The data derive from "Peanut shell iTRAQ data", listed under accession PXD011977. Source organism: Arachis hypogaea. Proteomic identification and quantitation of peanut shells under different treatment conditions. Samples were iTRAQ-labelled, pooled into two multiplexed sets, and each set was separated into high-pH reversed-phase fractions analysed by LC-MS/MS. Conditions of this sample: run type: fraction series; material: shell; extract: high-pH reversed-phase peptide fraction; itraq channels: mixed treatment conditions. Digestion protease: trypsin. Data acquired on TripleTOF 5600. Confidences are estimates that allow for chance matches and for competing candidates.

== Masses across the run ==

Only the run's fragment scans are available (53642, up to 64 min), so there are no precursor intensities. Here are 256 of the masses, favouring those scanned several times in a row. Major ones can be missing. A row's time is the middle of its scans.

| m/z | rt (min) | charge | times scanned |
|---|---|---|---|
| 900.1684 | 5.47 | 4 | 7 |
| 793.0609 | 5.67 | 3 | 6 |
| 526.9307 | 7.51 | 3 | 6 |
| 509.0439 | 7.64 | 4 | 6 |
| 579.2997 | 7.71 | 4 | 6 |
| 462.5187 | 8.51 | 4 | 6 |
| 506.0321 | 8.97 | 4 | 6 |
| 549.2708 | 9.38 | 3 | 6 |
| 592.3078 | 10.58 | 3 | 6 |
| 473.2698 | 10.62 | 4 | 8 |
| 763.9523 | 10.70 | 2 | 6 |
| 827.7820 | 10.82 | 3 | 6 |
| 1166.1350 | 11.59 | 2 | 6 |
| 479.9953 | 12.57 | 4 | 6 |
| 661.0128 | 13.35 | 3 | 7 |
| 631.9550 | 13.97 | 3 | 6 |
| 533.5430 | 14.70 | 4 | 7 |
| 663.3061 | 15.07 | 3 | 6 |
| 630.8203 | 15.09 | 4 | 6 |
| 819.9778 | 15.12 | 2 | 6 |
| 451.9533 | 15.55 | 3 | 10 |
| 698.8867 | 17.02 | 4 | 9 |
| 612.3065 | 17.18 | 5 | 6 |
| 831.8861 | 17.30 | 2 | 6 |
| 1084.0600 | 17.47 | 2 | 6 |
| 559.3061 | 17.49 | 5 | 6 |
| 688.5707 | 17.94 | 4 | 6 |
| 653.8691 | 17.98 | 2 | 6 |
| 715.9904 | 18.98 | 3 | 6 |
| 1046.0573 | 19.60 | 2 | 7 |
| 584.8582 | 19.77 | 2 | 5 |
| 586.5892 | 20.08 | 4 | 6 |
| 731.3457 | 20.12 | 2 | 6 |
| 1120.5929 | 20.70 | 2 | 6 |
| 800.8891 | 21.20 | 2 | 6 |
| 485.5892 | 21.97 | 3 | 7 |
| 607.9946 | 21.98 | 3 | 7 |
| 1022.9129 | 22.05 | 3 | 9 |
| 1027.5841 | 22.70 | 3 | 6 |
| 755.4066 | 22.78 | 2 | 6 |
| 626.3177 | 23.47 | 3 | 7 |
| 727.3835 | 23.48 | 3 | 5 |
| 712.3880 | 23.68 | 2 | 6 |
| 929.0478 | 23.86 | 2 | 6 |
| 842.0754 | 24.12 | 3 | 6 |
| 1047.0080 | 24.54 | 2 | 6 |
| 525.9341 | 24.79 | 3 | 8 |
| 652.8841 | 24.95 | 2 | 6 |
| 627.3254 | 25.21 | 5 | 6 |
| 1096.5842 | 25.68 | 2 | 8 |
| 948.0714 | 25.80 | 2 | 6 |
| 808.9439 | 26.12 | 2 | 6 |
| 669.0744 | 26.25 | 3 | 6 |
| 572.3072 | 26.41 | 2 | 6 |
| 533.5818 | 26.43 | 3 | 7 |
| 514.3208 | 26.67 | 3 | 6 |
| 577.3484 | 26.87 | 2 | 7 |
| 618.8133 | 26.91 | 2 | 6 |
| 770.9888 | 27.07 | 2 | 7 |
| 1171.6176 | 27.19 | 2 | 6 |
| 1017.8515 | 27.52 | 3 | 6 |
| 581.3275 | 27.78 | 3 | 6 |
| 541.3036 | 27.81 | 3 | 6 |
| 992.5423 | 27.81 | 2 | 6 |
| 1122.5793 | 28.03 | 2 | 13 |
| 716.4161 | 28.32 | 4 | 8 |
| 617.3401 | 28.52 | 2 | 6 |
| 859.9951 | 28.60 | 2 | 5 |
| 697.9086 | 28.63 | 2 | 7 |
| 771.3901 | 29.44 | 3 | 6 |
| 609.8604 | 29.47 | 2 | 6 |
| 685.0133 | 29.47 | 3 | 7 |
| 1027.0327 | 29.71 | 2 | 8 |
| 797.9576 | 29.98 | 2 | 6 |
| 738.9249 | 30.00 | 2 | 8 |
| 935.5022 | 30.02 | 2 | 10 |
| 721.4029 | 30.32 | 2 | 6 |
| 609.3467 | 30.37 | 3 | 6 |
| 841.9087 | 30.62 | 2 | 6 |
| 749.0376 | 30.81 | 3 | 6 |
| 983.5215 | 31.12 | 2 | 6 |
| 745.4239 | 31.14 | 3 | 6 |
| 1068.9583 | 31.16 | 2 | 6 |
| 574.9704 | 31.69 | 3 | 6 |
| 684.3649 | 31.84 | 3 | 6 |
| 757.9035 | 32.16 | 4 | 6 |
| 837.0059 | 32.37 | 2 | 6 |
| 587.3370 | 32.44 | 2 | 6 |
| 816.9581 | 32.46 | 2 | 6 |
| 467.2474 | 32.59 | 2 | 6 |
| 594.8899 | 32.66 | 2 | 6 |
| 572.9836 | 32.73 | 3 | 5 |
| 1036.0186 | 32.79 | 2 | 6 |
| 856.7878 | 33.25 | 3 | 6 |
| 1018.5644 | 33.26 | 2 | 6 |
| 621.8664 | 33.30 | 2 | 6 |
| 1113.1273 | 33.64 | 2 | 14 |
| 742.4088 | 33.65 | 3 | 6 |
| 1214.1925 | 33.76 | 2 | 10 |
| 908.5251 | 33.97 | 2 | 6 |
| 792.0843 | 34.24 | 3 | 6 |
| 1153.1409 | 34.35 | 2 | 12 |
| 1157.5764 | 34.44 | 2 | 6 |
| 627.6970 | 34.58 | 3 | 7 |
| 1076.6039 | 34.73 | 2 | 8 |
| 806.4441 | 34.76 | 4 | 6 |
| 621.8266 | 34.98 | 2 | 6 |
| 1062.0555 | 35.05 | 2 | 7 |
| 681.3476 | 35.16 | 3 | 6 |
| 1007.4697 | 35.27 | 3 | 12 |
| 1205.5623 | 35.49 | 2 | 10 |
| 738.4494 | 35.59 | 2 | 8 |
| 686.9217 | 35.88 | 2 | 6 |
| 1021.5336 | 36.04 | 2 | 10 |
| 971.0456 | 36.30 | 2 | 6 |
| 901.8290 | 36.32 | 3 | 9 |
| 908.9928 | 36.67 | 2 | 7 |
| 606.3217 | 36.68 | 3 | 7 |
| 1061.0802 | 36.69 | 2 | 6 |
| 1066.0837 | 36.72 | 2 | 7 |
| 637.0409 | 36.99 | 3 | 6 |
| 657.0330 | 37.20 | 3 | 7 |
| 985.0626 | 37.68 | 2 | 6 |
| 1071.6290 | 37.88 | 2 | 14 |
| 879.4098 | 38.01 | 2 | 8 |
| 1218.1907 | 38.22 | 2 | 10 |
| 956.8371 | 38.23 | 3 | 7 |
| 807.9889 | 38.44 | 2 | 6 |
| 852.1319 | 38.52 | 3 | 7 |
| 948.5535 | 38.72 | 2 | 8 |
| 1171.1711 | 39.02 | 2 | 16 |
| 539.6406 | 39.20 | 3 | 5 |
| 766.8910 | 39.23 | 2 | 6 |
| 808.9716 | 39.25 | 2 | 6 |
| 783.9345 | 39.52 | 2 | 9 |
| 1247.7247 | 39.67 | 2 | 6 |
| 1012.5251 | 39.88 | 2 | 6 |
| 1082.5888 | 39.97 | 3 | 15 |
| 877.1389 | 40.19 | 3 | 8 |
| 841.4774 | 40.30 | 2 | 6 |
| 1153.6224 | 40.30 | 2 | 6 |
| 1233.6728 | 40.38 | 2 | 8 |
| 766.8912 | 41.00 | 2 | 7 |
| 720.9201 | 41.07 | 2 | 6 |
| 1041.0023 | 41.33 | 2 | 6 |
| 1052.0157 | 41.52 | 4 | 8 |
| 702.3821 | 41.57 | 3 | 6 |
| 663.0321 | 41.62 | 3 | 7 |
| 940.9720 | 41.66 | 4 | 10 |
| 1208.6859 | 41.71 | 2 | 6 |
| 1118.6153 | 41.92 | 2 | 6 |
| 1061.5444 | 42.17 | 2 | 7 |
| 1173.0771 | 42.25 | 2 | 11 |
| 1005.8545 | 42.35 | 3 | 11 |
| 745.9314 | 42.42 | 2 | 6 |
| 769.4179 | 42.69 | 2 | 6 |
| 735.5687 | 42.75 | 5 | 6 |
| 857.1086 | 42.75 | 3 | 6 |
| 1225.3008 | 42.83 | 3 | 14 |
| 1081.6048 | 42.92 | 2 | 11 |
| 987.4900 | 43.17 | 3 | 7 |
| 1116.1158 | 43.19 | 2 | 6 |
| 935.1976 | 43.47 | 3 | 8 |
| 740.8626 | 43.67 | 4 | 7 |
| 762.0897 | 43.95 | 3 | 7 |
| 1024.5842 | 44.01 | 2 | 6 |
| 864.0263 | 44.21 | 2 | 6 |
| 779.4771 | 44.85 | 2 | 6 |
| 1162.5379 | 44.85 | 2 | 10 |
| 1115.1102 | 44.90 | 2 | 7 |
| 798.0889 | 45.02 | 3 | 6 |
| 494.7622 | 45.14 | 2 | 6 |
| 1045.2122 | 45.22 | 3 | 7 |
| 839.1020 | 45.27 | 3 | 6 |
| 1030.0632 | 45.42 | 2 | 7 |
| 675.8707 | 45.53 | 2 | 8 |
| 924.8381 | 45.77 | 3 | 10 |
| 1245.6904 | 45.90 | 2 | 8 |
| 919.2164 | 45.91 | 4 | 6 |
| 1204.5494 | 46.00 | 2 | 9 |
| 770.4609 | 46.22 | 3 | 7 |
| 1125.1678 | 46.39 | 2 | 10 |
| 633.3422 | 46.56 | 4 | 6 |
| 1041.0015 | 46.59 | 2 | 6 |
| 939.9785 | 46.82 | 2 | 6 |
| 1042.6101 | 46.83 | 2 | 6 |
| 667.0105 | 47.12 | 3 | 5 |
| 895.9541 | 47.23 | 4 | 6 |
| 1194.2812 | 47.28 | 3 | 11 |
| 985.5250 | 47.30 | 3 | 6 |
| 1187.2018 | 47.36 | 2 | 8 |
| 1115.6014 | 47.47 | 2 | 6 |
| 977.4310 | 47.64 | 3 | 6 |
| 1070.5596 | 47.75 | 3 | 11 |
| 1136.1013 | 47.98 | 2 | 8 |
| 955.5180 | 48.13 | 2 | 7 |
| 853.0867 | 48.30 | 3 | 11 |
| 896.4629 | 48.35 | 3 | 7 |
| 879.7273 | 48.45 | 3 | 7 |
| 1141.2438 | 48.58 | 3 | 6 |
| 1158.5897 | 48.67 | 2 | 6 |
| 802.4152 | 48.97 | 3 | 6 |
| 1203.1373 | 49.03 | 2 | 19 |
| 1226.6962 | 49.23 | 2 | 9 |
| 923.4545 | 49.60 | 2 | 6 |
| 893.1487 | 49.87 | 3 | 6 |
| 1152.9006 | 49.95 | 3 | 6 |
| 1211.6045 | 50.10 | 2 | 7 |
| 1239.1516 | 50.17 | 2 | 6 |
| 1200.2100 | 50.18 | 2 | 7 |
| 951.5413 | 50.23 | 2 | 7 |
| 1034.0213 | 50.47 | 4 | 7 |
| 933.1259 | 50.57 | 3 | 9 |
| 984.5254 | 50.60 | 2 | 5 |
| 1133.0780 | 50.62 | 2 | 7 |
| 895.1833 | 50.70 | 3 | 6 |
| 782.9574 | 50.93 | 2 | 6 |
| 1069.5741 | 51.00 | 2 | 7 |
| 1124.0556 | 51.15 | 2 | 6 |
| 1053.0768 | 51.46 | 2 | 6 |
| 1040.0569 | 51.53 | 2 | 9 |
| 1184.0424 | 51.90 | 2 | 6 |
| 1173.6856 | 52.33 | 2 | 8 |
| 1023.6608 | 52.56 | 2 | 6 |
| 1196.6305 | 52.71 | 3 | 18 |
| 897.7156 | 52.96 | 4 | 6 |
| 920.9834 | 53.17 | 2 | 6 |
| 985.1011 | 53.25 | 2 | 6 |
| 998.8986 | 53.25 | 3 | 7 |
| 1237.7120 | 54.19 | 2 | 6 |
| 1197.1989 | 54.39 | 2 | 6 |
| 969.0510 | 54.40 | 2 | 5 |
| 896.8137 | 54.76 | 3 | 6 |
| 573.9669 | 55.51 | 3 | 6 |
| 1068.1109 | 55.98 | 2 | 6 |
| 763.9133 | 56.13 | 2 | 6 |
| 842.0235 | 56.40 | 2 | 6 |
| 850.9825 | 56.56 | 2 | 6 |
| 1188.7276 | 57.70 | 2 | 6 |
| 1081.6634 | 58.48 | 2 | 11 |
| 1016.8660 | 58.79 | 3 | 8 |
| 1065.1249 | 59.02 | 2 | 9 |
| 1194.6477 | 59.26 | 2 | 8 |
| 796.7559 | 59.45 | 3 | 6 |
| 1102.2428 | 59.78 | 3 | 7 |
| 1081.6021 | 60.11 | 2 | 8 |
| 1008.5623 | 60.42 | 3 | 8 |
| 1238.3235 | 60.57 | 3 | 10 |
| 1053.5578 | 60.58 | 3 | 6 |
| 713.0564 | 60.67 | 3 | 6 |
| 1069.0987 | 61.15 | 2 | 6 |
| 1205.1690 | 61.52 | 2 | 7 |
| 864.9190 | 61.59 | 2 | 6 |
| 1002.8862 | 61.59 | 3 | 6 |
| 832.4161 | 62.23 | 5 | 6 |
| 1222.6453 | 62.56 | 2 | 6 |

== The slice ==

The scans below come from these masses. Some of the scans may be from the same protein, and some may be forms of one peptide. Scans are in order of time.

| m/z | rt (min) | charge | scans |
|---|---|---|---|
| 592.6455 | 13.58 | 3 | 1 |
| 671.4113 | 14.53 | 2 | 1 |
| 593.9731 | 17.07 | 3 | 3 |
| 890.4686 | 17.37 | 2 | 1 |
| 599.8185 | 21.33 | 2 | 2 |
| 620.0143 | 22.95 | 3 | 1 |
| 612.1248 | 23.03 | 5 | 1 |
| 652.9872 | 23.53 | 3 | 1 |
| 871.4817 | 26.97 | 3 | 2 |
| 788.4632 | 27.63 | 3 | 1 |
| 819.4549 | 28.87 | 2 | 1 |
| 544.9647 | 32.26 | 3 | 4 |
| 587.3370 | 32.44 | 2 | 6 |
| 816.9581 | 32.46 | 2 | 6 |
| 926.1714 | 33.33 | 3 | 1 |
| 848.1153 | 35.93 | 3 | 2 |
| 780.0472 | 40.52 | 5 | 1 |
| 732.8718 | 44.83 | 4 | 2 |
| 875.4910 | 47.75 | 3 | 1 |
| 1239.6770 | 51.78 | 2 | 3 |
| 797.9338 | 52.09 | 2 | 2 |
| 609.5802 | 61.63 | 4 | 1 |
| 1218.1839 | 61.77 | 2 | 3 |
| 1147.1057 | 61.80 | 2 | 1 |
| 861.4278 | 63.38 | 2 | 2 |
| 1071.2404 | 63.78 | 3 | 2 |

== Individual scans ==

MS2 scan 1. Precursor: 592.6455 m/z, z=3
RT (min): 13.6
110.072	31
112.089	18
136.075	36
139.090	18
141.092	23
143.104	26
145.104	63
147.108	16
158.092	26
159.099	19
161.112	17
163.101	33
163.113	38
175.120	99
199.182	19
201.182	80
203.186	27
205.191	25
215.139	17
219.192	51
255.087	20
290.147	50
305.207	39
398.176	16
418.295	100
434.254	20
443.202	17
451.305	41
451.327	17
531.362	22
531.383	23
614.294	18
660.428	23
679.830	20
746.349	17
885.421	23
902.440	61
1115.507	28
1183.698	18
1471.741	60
Candidate peptides:
1) [+304.2054]-IIEVDNNVREDR (0.99)
Protein: Translocon Sec61/SecY plug domain-containing protein (Ahy_A07g037217, A0A445CI34)
Peak assignments: 112.089 immonium R-NH3; 158.092 y(1)-NH3; 175.120 y(1); 290.147 y(2); 418.295 b(1); 531.383 b(2); 614.294 y(10)-H2O++; 660.428 b(3); 679.830 y(11)++; 885.421 y(7)-NH3; 902.440 y(7)

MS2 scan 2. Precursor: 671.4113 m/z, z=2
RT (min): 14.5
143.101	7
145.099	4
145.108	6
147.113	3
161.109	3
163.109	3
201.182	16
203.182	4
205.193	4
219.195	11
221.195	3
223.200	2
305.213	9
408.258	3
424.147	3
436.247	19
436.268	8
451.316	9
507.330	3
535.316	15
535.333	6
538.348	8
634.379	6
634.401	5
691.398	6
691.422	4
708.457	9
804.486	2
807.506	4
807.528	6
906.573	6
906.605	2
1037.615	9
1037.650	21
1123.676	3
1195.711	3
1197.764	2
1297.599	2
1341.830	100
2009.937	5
Candidate peptides:
1) [+304.2054]-MVVGISK[+304.2054] (0.50)
2) [+304.2054]-MVVGLSK[+304.2054] (0.50)
Protein: Formate--tetrahydrofolate ligase (Ahy_A09g041768, A0A445BDW2)
Peak assignments, taking the likeliest candidate: 305.213 tag ion; 408.258 a(1); 436.247 b(1); 451.316 y(1); 507.330 a(2); 535.316 b(2); 538.348 y(2); 634.379 b(3); 634.401 y(3)-NH3; 691.422 b(4); 708.457 y(4); 804.486 b(5); 807.528 y(5); 906.605 y(6); 1341.830 precursor

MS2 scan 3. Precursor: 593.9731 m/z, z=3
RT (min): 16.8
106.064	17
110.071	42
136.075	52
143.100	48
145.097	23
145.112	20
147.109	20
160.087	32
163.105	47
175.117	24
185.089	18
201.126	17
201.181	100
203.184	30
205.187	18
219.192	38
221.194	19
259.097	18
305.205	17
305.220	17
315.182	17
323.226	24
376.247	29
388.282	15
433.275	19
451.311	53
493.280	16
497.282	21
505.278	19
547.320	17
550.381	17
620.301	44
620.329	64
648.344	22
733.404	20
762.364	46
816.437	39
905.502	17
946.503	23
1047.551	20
Candidate peptides:
1) [+304.2054]-AEDITAINTESGVR (0.99)
Protein: Rhamnogalacturonase A/B/Epimerase-like pectate lyase domain-containing protein (Ahy_A02g009877, A0A445EIB7)
Peak assignments: 175.117 y(1); 376.247 b(1); 620.329 b(3); 648.344 y(6); 733.404 b(4); 762.364 y(7); 816.437 b(5)-H2O; 905.502 b(6); 946.503 y(9); 1047.551 y(10)

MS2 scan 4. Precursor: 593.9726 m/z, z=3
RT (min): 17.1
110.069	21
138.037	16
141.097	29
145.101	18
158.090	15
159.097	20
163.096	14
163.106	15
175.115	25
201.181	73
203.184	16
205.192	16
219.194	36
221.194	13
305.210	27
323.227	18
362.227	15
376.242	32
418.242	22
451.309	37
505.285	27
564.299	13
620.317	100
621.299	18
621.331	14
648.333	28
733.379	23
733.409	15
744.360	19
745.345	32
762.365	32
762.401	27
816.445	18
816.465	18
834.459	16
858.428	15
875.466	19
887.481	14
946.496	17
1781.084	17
The same precursor as scan 3 and at about the same time. Recurring here: that scan's b(3), b(4), y(6), y(7) and y(9).
Candidate peptides:
1) [+304.2054]-AEDITAINTESGVR (0.99)
Protein: Rhamnogalacturonase A/B/Epimerase-like pectate lyase domain-containing protein (Ahy_A02g009877, A0A445EIB7)
Peak assignments: 158.090 y(1)-NH3; 418.242 y(4); 505.285 b(2); 620.317 b(3); 648.333 y(6); 733.409 b(4); 744.360 y(7)-H2O; 745.345 y(7)-NH3; 762.365 y(7); 816.445 b(5)-H2O; 834.459 b(5); 858.428 y(8)-NH3; 875.466 y(8); 887.481 b(6)-H2O; 946.496 y(9)

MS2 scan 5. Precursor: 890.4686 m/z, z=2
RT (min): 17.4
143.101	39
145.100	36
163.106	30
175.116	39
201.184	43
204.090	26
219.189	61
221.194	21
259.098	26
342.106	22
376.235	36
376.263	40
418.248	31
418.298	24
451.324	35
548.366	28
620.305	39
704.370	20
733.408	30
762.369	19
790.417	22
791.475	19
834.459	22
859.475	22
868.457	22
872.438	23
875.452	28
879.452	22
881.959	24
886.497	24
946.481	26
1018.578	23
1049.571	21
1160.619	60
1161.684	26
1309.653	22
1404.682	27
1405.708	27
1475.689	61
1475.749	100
The same neutral mass as scan 3, in a different charge state. The peaks in common include that scan's b(4), y(1), y(7) and y(9).
Candidate peptides:
1) [+304.2054]-AEDITAINTESGVR (0.99)
Protein: Rhamnogalacturonase A/B/Epimerase-like pectate lyase domain-containing protein (Ahy_A02g009877, A0A445EIB7)
Peak assignments: 175.116 y(1); 418.248 y(4); 620.305 b(3); 733.408 b(4); 762.369 y(7); 834.459 b(5); 875.452 y(8); 881.959 precursor-NH3++; 946.481 y(9); 1018.578 b(7); 1160.619 y(11); 1404.682 y(13)

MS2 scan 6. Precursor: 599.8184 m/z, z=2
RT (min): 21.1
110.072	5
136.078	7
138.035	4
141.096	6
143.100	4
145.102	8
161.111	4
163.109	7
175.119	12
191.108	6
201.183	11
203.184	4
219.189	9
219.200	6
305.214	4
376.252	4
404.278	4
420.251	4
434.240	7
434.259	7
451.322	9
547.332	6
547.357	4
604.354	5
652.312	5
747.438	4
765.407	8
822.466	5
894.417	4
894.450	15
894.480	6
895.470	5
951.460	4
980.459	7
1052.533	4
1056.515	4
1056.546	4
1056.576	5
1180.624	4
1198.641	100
Candidate peptides:
1) [+304.2054]-ELFQMAR (0.90)
Protein: AAA+ ATPase domain-containing protein (Ahy_B02g057759, A0A445ACR5)
Peak assignments: 175.119 y(1); 305.214 tag ion; 434.259 b(1); 547.332 b(2); 652.312 y(5); 765.407 y(6); 822.466 b(4)

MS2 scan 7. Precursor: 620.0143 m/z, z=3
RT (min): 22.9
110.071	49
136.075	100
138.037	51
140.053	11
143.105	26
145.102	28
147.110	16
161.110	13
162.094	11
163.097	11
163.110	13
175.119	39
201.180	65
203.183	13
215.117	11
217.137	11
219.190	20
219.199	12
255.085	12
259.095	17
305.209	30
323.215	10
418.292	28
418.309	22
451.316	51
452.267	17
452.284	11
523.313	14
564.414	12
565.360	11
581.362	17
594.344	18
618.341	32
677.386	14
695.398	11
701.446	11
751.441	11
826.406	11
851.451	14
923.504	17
Candidate peptides:
1) [+304.2054]-FAATVEYAHLK[+304.2054] (0.99)
Protein: Serine/threonine-protein phosphatase 2A 65 kDa regulatory subunit A beta isoform (Ahy_B09g099819, A0A444XUZ9)
Peak assignments: 110.071 immonium H; 136.075 immonium Y; 305.209 tag ion; 451.316 y(1); 452.284 b(1); 523.313 b(2); 594.344 b(3); 677.386 b(4)-H2O; 695.398 b(4); 701.446 y(3); 923.504 b(6)

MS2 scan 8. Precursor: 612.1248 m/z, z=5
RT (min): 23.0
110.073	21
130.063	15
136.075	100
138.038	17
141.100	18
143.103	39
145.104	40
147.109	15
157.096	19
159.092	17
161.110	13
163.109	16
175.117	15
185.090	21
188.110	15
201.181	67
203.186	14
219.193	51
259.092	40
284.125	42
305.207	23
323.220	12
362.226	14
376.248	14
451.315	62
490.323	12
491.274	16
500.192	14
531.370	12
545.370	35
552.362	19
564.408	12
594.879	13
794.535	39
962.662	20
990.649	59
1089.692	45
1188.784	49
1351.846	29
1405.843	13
Candidate peptides:
1) [+304.2054]-GK[+304.2054]PVVVYFYPADESPSC[+57.0215]TK[+304.2054] (0.90)
Protein: Peroxiredoxin Q, chloroplastic (Ahy_B03g065230, A0A445A145)
Peak assignments: 136.075 immonium Y; 284.125 PAD internal; 451.315 y(1); 500.192 PADES internal; 552.362 y(2); 794.535 b(2); 990.649 b(4); 1188.784 b(6); 1351.846 b(7)

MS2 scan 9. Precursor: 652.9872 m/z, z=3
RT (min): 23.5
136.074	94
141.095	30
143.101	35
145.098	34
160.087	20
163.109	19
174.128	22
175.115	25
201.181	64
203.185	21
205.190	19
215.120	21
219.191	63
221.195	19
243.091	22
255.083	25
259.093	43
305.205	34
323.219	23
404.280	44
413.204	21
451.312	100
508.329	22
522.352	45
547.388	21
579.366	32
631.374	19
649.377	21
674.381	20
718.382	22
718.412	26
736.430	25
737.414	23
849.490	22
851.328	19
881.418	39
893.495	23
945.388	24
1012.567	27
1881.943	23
Candidate peptides:
1) [+304.2054]-VSGTSIYFESM[+15.9949]PYR (0.90)
Protein: Serine hydroxymethyltransferase (Ahy_B04g072808, A0A444ZP19)
Peak assignments: 136.074 immonium Y; 404.280 b(1); 631.374 b(4)-H2O; 649.377 b(4); 718.412 b(5)-H2O; 849.490 b(6); 881.418 y(7)-CH4SO; 1012.567 b(7)

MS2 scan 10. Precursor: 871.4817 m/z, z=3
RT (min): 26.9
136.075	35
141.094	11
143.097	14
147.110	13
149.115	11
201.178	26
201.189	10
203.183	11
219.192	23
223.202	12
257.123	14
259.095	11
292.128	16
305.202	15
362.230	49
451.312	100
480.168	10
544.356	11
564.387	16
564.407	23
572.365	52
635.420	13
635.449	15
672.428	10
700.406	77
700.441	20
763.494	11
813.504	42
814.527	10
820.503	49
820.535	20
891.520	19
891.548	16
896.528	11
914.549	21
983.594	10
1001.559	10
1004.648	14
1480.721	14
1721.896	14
Candidate peptides:
1) [+304.2054]-GPIQLTSNSN[+0.9840]YQLAGQAIK[+304.2054] (0.35)
2) [+304.2054]-GPIQLTSN[+0.9840]SNYQLAGQAIK[+304.2054] (0.30)
3) [+304.2054]-GPIQLTSNSNYQLAGQAIK[+304.2054] isolated at M+1 (0.25)
4) [+304.2054]-GPIQLTSNSNYQ[+0.9840]LAGQAIK[+304.2054] (0.05)
Protein: Chitinase (Class II) (chi2;2, Q42515)
Peak assignments, taking the likeliest candidate: 136.075 immonium Y; 257.123 AGQ internal; 292.128 YQ internal; 362.230 b(1); 451.312 y(1); 480.168 NSN[+0.9840]Y internal; 564.407 y(2); 572.365 b(3); 635.449 y(3); 672.428 a(4); 700.441 b(4); 763.494 y(4); 813.504 b(5); 820.535 y(5); 891.548 y(6); 914.549 b(6); 983.594 b(7)-H2O; 1004.648 y(7); 1721.896 b(13)

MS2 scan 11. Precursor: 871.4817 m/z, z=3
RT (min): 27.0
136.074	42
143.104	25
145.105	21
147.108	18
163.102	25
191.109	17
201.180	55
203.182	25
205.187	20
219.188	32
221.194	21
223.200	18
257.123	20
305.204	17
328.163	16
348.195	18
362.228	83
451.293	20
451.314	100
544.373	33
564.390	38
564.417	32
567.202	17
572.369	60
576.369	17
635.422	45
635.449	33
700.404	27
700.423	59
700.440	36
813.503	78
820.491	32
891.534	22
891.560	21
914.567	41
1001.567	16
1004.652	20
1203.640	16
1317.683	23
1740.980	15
Candidate peptides:
1) [+304.2054]-GPIQLTSN[+0.9840]SNYQLAGQAIK[+304.2054] (0.85)
2) [+304.2054]-GPIQLTSNSN[+0.9840]YQLAGQAIK[+304.2054] (0.10)
Protein: Chitinase (Class II) (chi2;2, Q42515)
Peak assignments, taking the likeliest candidate: 136.074 immonium Y; 257.123 AGQ internal; 362.228 b(1); 451.314 y(1); 544.373 a(3); 564.390 y(2); 572.369 b(3); 635.449 y(3); 700.423 b(4); 813.503 b(5); 891.560 y(6); 914.567 b(6); 1001.567 b(7); 1004.652 y(7); 1203.640 b(9); 1317.683 b(10)

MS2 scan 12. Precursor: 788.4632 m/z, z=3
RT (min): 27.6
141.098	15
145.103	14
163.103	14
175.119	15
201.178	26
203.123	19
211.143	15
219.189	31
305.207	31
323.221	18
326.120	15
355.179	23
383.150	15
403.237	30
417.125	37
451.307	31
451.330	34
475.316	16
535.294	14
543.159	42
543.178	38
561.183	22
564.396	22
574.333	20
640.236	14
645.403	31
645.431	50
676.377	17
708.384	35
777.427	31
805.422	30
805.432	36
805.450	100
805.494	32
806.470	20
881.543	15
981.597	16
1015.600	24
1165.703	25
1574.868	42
Candidate peptides:
1) [+304.2054]-AVVAPPAATTVSLTESIK[+304.2054] (0.50)
2) other (0.50)
Protein: TauD/TfdA-like domain-containing protein (Ahy_A07g036206, A0A445CFH3), if the peptide is right
Peak assignments: 475.316 b(2); 564.396 y(2); 645.431 b(4); 981.597 b(8); 1165.703 b(10)-H2O

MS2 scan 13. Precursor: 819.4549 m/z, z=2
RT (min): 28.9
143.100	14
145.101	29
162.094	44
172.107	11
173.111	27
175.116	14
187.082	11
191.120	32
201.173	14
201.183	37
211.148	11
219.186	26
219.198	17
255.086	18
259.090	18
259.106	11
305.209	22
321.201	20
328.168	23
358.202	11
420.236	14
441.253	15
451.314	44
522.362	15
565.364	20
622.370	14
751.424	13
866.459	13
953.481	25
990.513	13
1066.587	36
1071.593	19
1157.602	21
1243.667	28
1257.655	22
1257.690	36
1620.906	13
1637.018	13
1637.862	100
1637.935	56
Candidate peptides:
1) LPFTLLSDEGNK[+304.2054] (0.99)
Protein: Peroxiredoxin Q, chloroplastic (Ahy_B03g065230, A0A445A145)
Peak assignments: 211.148 b(2); 441.253 b(4)-H2O; 451.314 y(1); 565.364 y(2); 751.424 y(4); 866.459 y(5); 953.481 y(6); 1066.587 y(7)

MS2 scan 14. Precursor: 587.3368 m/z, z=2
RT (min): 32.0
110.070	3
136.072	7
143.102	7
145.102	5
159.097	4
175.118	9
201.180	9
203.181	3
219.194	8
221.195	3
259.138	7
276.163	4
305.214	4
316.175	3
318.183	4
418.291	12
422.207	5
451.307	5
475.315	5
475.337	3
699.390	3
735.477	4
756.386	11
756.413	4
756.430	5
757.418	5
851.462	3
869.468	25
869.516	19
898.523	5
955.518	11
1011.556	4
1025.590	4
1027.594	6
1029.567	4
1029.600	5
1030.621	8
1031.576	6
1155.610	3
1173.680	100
Candidate peptides:
1) [+304.2054]-LGLFYTR (0.98)
Protein: TauD/TfdA-like domain-containing protein (Ahy_A07g036206, A0A445CFH3)
Peak assignments: 136.072 immonium Y; 175.118 y(1); 259.138 y(2)-NH3; 276.163 y(2); 305.214 tag ion; 418.291 b(1); 422.207 y(3)-NH3; 475.315 b(2); 699.390 y(5); 735.477 b(4); 756.413 y(6); 898.523 b(5); 1173.680 precursor

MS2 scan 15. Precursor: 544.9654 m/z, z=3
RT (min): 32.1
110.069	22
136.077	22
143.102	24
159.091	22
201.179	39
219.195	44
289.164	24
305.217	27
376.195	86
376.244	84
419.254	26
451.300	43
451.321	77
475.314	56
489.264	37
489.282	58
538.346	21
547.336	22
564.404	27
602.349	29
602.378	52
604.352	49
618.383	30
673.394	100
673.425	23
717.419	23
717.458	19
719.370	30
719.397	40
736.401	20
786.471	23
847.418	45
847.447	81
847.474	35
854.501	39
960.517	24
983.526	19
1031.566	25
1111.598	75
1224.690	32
Candidate peptides:
1) [+304.2054]-AVEDQLALLSGGR (0.99)
Protein: OTU domain-containing protein (Ahy_A06g027008, A0A445CMB4)
Peak assignments: 289.164 y(3); 376.195 y(4); 376.244 b(1); 475.314 b(2); 489.282 y(5); 604.352 b(3); 673.394 y(7); 719.397 b(4); 786.471 y(8); 847.447 b(5); 960.517 b(6); 1031.566 b(7)

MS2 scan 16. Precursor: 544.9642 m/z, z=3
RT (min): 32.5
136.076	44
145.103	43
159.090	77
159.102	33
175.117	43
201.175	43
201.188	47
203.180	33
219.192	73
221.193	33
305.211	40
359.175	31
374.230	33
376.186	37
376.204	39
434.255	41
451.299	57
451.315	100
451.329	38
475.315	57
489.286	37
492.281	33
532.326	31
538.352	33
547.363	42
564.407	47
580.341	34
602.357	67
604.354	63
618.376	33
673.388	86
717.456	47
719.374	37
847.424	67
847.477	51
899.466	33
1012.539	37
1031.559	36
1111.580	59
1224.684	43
Same precursor as scan 15 and at about the same time. Recurring here: scan 15's b(2), b(3), b(7), y(4) and y(7).
Candidate peptides:
1) [+304.2054]-AVEDQLALLSGGR (0.99)
Protein: OTU domain-containing protein (Ahy_A06g027008, A0A445CMB4)
Peak assignments: 175.117 y(1); 305.211 tag ion; 376.186 y(4); 475.315 b(2); 602.357 y(6); 604.354 b(3); 673.388 y(7); 719.374 b(4); 847.424 b(5); 1012.539 y(10)-NH3; 1031.559 b(7)

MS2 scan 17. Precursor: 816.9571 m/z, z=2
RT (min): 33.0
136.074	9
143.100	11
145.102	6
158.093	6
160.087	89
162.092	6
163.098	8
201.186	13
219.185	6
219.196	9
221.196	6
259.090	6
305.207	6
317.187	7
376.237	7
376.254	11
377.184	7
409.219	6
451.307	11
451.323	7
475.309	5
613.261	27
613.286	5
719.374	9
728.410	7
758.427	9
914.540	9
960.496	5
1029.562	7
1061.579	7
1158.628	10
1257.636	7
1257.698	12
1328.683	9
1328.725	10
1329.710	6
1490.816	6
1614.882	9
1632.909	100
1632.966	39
Candidate peptides:
1) [+304.2054]-AVEDQLALLSGGR (0.90)
Protein: OTU domain-containing protein (Ahy_A06g027008, A0A445CMB4)
Peak assignments: 158.093 y(1)-NH3; 376.254 b(1); 475.309 b(2); 719.374 b(4); 914.540 y(9); 1029.562 y(10); 1158.628 y(11); 1257.698 y(12); 1632.909 precursor

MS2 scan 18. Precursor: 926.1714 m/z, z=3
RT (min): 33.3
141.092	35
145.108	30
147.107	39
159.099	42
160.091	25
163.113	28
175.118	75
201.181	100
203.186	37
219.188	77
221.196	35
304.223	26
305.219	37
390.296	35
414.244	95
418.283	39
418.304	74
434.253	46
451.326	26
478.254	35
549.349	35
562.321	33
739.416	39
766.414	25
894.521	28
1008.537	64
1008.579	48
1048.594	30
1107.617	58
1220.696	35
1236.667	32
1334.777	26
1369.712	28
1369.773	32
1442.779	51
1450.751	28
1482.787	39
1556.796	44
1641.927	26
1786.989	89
Candidate peptides:
1) [+304.2054]-EQGFK[+304.2054]EDNIVTQTYLNLR (0.90)
Protein: 5-oxoprolinase (Ahy_B10g101217, A0A444WYV4)
Peak assignments: 175.118 y(1); 434.253 b(1); 562.321 b(2); 766.414 b(4); 1008.537 y(8); 1107.617 y(9); 1220.696 y(10); 1236.667 b(16)-NH3++; 1442.779 b(7); 1556.796 b(8)

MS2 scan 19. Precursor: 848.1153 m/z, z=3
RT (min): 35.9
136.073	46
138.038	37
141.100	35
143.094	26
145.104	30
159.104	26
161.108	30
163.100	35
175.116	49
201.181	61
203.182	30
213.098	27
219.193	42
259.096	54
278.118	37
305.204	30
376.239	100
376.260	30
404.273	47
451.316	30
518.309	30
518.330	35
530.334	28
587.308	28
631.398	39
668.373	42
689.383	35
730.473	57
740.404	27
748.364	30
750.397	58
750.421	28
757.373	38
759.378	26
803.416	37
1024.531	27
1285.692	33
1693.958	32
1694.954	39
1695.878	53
Candidate peptides: not identified

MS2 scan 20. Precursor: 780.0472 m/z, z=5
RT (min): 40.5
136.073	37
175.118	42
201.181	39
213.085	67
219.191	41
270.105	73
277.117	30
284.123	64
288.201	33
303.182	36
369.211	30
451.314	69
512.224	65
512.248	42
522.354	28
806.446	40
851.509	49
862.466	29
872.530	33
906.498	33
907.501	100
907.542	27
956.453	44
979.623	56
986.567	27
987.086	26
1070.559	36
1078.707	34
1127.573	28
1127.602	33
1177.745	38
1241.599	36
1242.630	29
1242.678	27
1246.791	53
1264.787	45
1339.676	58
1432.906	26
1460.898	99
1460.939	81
Candidate peptides:
1) [+304.2054]-K[+304.2054]LEVVSPVPADIDIANSVEPLHISEIAK[+304.2054] (0.90)
Protein: Formate--tetrahydrofolate ligase (Ahy_A09g041768, A0A445BDW2)
Peak assignments: 284.123 PAD internal; 451.314 y(1); 522.354 y(2); 851.509 y(5); 862.466 y(13)-NH3++; 872.530 b(11)++; 906.498 y(14)++; 979.623 b(3); 986.567 b(13)++; 1078.707 b(4); 1177.745 b(5); 1246.791 b(6)-H2O; 1264.787 b(6); 1460.939 b(8)

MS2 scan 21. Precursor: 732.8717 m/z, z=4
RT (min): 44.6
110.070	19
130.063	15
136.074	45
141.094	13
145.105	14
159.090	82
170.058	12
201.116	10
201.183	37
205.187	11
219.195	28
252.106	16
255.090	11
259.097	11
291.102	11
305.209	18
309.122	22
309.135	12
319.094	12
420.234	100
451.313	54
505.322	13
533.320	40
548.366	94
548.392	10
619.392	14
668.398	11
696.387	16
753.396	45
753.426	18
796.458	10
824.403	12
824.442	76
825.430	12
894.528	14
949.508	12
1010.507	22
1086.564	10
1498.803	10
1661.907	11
Candidate peptides:
1) [+304.2054]-DIYGAWEQYLGLEHTDNAPK[+304.2054] (0.99)
Protein: Glycerol-3-phosphate acyltransferase RAM2 (Ahy_B09g098433, A0A444XR76)
Peak assignments: 110.070 immonium H; 136.074 immonium Y; 159.090 immonium W; 305.209 tag ion; 420.234 b(1); 451.313 y(1); 505.322 a(2); 533.320 b(2); 548.366 y(2); 619.392 y(3); 668.398 a(3); 696.387 b(3); 753.396 b(4); 824.442 b(5); 949.508 y(6); 1010.507 b(6); 1086.564 y(7); 1498.803 y(11); 1661.907 y(12)

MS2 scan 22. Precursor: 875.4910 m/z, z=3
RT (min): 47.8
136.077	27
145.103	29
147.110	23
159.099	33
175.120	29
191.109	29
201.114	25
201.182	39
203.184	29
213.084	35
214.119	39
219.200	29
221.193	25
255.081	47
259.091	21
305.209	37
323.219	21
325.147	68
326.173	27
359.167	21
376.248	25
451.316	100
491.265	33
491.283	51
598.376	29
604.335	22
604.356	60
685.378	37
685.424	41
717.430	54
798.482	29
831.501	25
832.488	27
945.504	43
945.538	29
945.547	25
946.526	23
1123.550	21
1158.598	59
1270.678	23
Candidate peptides:
1) [+304.2054]-ADLINNPDLVATDAVISFK[+304.2054] (0.99)
Protein: Chitinase (Class II) (chi2;2, Q42515)
Peak assignments: 305.209 tag ion; 376.248 b(1); 451.316 y(1); 491.283 b(2); 598.376 y(2); 604.356 b(3); 685.424 y(3); 717.430 b(4); 831.501 b(5); 945.504 y(15)-H2O++; 945.538 b(6); 1270.678 b(9)

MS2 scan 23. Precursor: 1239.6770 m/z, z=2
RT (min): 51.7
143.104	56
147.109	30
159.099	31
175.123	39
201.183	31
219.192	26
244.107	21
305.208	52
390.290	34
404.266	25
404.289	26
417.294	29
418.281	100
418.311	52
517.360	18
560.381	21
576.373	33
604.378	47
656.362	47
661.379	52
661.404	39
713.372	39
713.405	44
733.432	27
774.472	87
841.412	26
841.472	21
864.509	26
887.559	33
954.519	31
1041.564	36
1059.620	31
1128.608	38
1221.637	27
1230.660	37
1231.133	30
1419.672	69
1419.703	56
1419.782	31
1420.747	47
Candidate peptides:
1) [+304.2054]-IWGILGDQYSSIQGPPSSIR (0.99)
Protein: Acid phosphatase (Ahy_B09g098232, A0A444XQR4)
Peak assignments: 244.107 WG internal; 576.373 a(2); 604.378 b(2); 656.362 y(6); 661.404 b(3); 713.405 y(7); 774.472 b(4); 887.559 b(5); 954.519 y(9); 1041.564 y(10); 1059.620 b(7); 1128.608 y(11); 1230.660 precursor-H2O++; 1231.133 precursor-NH3++; 1419.703 y(13); 1419.782 b(10)-H2O; 1420.747 b(10)-NH3

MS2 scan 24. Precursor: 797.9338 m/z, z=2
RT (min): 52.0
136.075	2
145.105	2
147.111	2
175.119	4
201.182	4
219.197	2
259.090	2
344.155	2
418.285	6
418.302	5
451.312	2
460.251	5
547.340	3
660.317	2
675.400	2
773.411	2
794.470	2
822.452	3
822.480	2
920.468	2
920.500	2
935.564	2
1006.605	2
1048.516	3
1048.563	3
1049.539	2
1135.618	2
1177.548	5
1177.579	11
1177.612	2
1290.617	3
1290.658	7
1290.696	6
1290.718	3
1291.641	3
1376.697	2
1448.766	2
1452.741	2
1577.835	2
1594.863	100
Candidate peptides:
1) [+304.2054]-LEQFLAEVGER (0.99)
Protein: Cytochrome B561-related protein (Ahy_A03g016850, A0A445E4H8)
Peak assignments: 175.119 y(1); 344.155 y(3)-NH3; 418.302 b(1); 460.251 y(4); 547.340 b(2); 675.400 b(3); 773.411 y(7); 794.470 a(4); 822.480 b(4); 920.468 y(8); 935.564 b(5); 1006.605 b(6); 1048.563 y(9); 1135.618 b(7); 1177.579 y(10)

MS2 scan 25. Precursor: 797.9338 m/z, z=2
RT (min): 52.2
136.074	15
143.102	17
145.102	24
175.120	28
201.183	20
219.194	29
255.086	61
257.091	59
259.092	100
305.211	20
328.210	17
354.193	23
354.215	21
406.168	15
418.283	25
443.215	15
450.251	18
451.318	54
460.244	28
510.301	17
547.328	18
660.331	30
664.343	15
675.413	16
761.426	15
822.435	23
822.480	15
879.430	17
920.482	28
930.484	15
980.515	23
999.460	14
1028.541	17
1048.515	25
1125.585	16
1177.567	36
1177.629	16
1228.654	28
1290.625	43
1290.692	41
Same precursor as scan 24 and at about the same time. Shared peaks include scan 24's b(4), y(1), y(4), y(8) and y(10).
Candidate peptides:
1) [+304.2054]-LEQFLAEVGER (0.99)
Protein: Cytochrome B561-related protein (Ahy_A03g016850, A0A445E4H8)
Peak assignments: 175.120 y(1); 305.211 tag ion; 460.244 y(4); 660.331 y(6); 822.480 b(4); 920.482 y(8); 1177.567 y(10)

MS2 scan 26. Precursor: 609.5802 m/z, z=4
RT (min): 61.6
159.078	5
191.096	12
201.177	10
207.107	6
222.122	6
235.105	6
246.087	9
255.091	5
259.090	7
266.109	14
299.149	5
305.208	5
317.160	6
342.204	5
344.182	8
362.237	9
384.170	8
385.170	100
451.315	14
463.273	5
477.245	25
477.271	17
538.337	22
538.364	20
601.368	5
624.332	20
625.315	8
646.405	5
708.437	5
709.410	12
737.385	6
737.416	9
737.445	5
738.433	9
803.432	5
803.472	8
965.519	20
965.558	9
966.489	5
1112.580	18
Candidate peptides:
1) [+304.2054]-GN[+0.9840]FLIDFLMGGVSAAVSK[+304.2054] (0.70)
2) other (0.30)
Protein: ADP,ATP carrier protein (Ahy_A08g040348, A0A445BYZ0), if the peptide is right
Peak assignments: 362.237 b(1); 451.315 y(1); 624.332 b(3); 737.416 b(4); 965.519 b(6); 1112.580 b(7)

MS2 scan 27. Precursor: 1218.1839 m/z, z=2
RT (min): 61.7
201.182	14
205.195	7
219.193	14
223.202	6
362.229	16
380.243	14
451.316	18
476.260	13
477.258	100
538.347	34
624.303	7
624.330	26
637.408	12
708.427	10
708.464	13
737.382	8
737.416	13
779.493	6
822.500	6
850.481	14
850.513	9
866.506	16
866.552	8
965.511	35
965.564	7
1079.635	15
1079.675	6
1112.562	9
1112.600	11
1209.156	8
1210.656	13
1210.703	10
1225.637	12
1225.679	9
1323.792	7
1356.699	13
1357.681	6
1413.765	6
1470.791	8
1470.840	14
Candidate peptides:
1) [+304.2054]-GN[+0.9840]FLIDFLMGGVSAAVSK[+304.2054] (0.90)
Protein: ADP,ATP carrier protein (Ahy_A08g040348, A0A445BYZ0)
Peak assignments: 362.229 b(1); 451.316 y(1); 477.258 b(2); 538.347 y(2); 624.330 b(3); 637.408 y(3); 708.464 y(4); 737.416 b(4); 779.493 y(5); 822.500 a(5); 850.513 b(5); 965.511 b(6); 1079.635 y(9); 1112.600 b(7); 1209.156 precursor-H2O++; 1210.656 y(10); 1225.679 b(8); 1356.699 b(9); 1413.765 b(10); 1470.840 y(12)

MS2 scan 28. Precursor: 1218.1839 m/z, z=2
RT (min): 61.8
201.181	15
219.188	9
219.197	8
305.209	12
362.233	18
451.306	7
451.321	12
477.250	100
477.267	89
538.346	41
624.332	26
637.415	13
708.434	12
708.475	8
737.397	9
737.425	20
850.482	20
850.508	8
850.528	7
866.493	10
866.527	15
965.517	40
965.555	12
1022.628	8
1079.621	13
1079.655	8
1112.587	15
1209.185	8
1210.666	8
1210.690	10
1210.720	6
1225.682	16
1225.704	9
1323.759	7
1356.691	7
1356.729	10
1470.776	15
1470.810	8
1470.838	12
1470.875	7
The same precursor as scan 27 and at about the same time. Recurring here: scan 27's b(7), b(8), y(1), y(2), y(3), y(9), y(10) and y(12).
Candidate peptides:
1) [+304.2054]-GN[+0.9840]FLIDFLMGGVSAAVSK[+304.2054] (0.90)
Protein: ADP,ATP carrier protein (Ahy_A08g040348, A0A445BYZ0)
Peak assignments: 362.233 b(1); 451.321 y(1); 477.267 b(2); 538.346 y(2); 624.332 b(3); 637.415 y(3); 737.425 b(4); 850.508 b(5); 866.527 y(6); 965.517 b(6); 1022.628 y(8); 1079.621 y(9); 1112.587 b(7); 1209.185 precursor-H2O++; 1210.666 y(10); 1225.682 b(8); 1323.759 y(11); 1356.729 b(9); 1470.776 b(11); 1470.838 y(12)

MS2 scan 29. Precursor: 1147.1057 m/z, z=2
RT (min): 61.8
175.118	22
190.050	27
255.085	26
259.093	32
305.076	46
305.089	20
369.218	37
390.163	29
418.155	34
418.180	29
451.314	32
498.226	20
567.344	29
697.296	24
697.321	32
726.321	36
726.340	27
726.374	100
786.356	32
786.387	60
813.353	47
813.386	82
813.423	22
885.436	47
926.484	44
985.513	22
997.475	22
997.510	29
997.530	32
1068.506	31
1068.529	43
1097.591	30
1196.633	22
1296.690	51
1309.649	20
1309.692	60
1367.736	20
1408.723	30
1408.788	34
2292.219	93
Candidate peptides:
1) [+42.0106]-M[+15.9949]DLPSLAVVLQAALSPNPNER (0.99)
Protein: Importin N-terminal domain-containing protein (Ahy_A04g017260, A0A445DAJ0)
Peak assignments: 175.118 y(1); 190.050 b(1); 305.076 b(2); 390.163 a(3); 498.226 y(4)-NH3; 697.321 b(6)-H2O; 726.340 y(6); 786.356 b(7); 813.386 y(7); 885.436 b(8); 926.484 y(8); 997.510 y(9); 1068.529 y(10); 1097.591 b(10); 1296.690 b(12); 1309.692 y(12); 1367.736 b(13)

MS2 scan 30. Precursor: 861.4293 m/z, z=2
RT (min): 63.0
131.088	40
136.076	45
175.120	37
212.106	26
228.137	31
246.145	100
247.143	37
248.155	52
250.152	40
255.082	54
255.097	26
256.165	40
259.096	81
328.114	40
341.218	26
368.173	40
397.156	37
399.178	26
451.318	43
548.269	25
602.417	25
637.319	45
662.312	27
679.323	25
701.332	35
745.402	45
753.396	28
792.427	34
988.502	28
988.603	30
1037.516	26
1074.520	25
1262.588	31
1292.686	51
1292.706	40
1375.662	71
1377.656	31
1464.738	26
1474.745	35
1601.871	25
Candidate peptides: not identified

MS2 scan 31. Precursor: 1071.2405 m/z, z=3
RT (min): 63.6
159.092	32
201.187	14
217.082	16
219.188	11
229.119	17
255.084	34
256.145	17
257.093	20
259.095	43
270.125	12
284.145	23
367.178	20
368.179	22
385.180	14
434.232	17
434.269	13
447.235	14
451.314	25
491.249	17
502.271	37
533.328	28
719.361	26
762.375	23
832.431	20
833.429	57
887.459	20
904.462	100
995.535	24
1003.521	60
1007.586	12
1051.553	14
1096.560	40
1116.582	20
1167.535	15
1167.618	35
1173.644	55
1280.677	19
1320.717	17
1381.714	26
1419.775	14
Candidate peptides:
1) [+304.2054]-EVGGDAAVLGFVGAPWTIATYIVEGGTTR (0.99)
Protein: Uroporphyrinogen decarboxylase (Ahy_A07g037247, A0A445CI62)
Peak assignments: 159.092 immonium W; 229.119 VE internal; 434.232 y(4); 491.249 y(5); 533.328 b(2); 719.361 y(7); 833.429 b(6); 904.462 b(7); 995.535 y(9); 1003.521 b(8); 1096.560 y(10); 1167.618 y(11); 1173.644 b(10); 1280.677 y(12); 1320.717 b(11); 1381.714 y(13); 1419.775 b(12)

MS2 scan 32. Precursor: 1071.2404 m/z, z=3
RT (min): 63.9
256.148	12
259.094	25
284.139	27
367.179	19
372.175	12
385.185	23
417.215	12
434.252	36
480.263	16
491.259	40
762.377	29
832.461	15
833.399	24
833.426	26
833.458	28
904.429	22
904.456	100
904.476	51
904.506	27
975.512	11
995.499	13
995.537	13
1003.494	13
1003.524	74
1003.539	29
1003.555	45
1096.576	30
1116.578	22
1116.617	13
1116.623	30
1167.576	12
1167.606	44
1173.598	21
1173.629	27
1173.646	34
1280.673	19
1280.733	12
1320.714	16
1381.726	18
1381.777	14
The same precursor as scan 31 and at about the same time. The peaks in common include that scan's b(8), b(10), b(11), y(5), y(10), y(11), y(12) and y(13).
Candidate peptides:
1) [+304.2054]-EVGGDAAVLGFVGAPWTIATYIVEGGTTR (0.99)
Protein: Uroporphyrinogen decarboxylase (Ahy_A07g037247, A0A445CI62)
Peak assignments: 367.179 PWT-H2O internal; 385.185 PWT internal; 417.215 y(4)-NH3; 434.252 b(1); 491.259 y(5); 832.461 y(8); 833.426 b(6); 904.476 b(7); 995.499 y(9); 1003.539 b(8); 1096.576 y(10); 1116.623 b(9); 1167.606 y(11); 1173.646 b(10); 1280.673 y(12); 1320.714 b(11); 1381.726 y(13)

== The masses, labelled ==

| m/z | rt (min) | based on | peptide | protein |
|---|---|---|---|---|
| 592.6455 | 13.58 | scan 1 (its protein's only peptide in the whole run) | [+304.2054]-IIEVDNNVREDR | Translocon Sec61/SecY plug domain-containing protein (A0A445CI34) (rests on one peptide) |
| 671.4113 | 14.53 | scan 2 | [+304.2054]-MVVGISK[+304.2054] (I or L uncertain) | Formate--tetrahydrofolate ligase (A0A445BDW2) |
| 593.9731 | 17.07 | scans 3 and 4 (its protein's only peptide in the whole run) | [+304.2054]-AEDITAINTESGVR | Rhamnogalacturonase A/B/Epimerase-like pectate lyase domain-containing protein (A0A445EIB7) (rests on one peptide) |
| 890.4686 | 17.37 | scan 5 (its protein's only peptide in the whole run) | [+304.2054]-AEDITAINTESGVR | Rhamnogalacturonase A/B/Epimerase-like pectate lyase domain-containing protein (A0A445EIB7) (rests on one peptide) |
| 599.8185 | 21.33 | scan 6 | [+304.2054]-ELFQMAR | AAA+ ATPase domain-containing protein (A0A445ACR5) |
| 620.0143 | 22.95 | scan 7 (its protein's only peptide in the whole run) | [+304.2054]-FAATVEYAHLK[+304.2054] | Serine/threonine-protein phosphatase 2A 65 kDa regulatory subunit A beta isoform (A0A444XUZ9) (rests on one peptide) |
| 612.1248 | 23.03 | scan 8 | [+304.2054]-GK[+304.2054]PVVVYFYPADESPSC[+57.0215]TK[+304.2054] | Peroxiredoxin Q, chloroplastic (A0A445A145) |
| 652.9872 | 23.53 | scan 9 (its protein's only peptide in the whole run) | [+304.2054]-VSGTSIYFESM[+15.9949]PYR | Serine hydroxymethyltransferase (A0A444ZP19) (rests on one peptide) |
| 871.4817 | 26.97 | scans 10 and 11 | [+304.2054]-GPIQLTSN[+0.9840]SNYQLAGQAIK[+304.2054] (site uncertain) | chi2;2 |
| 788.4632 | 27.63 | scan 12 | [+304.2054]-AVVAPPAATTVSLTESIK[+304.2054] (uncertain) | TauD/TfdA-like domain-containing protein (A0A445CFH3), if the peptide is right |
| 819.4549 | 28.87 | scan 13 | LPFTLLSDEGNK[+304.2054] | Peroxiredoxin Q, chloroplastic (A0A445A145) |
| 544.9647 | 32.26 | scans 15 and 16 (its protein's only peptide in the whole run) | [+304.2054]-AVEDQLALLSGGR | OTU domain-containing protein (A0A445CMB4) (rests on one peptide) |
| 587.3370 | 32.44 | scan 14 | [+304.2054]-LGLFYTR | TauD/TfdA-like domain-containing protein (A0A445CFH3) |
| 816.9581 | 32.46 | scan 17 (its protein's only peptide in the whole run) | [+304.2054]-AVEDQLALLSGGR | OTU domain-containing protein (A0A445CMB4) (rests on one peptide) |
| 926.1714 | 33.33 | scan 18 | [+304.2054]-EQGFK[+304.2054]EDNIVTQTYLNLR | 5-oxoprolinase (A0A444WYV4) |
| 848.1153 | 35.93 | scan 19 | unlabelled | - |
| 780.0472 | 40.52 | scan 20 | [+304.2054]-K[+304.2054]LEVVSPVPADIDIANSVEPLHISEIAK[+304.2054] | Formate--tetrahydrofolate ligase (A0A445BDW2) |
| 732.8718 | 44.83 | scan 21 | [+304.2054]-DIYGAWEQYLGLEHTDNAPK[+304.2054] | Glycerol-3-phosphate acyltransferase RAM2 (A0A444XR76) |
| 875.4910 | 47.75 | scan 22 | [+304.2054]-ADLINNPDLVATDAVISFK[+304.2054] | chi2;2 |
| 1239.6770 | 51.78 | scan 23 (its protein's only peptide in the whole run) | [+304.2054]-IWGILGDQYSSIQGPPSSIR | Acid phosphatase (A0A444XQR4) (rests on one peptide) |
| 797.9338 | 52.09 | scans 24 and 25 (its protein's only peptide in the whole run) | [+304.2054]-LEQFLAEVGER | Cytochrome B561-related protein (A0A445E4H8) (rests on one peptide) |
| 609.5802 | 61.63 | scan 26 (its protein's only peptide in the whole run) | [+304.2054]-GN[+0.9840]FLIDFLMGGVSAAVSK[+304.2054] (uncertain) | ADP,ATP carrier protein (A0A445BYZ0), if the peptide is right (rests on one peptide) |
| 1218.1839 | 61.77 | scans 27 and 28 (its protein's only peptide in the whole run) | [+304.2054]-GN[+0.9840]FLIDFLMGGVSAAVSK[+304.2054] | ADP,ATP carrier protein (A0A445BYZ0) (rests on one peptide) |
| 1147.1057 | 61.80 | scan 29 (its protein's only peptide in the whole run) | [+42.0106]-M[+15.9949]DLPSLAVVLQAALSPNPNER | Importin N-terminal domain-containing protein (A0A445DAJ0) (rests on one peptide) |
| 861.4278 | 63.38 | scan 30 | unlabelled | - |
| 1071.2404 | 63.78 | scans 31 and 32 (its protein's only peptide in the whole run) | [+304.2054]-EVGGDAAVLGFVGAPWTIATYIVEGGTTR | Uroporphyrinogen decarboxylase (A0A445CI62) (rests on one peptide) |

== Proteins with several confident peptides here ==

- Scans 2 and 20: 2 peptides of Formate--tetrahydrofolate ligase (Ahy_A09g041768, A0A445BDW2). These scans cover residues 9-36 and 290-296 of its 636 residues.
- Scans 8 and 13: 2 peptides of Peroxiredoxin Q, chloroplastic (Ahy_B03g065230, A0A445A145). These scans cover residues 96-114 and 153-164 of its 217 residues.
- Scans 10, 11 and 22: 2 peptides of Chitinase (Class II) (chi2;2, Q42515). These scans cover residues 137-174 of its 264 residues.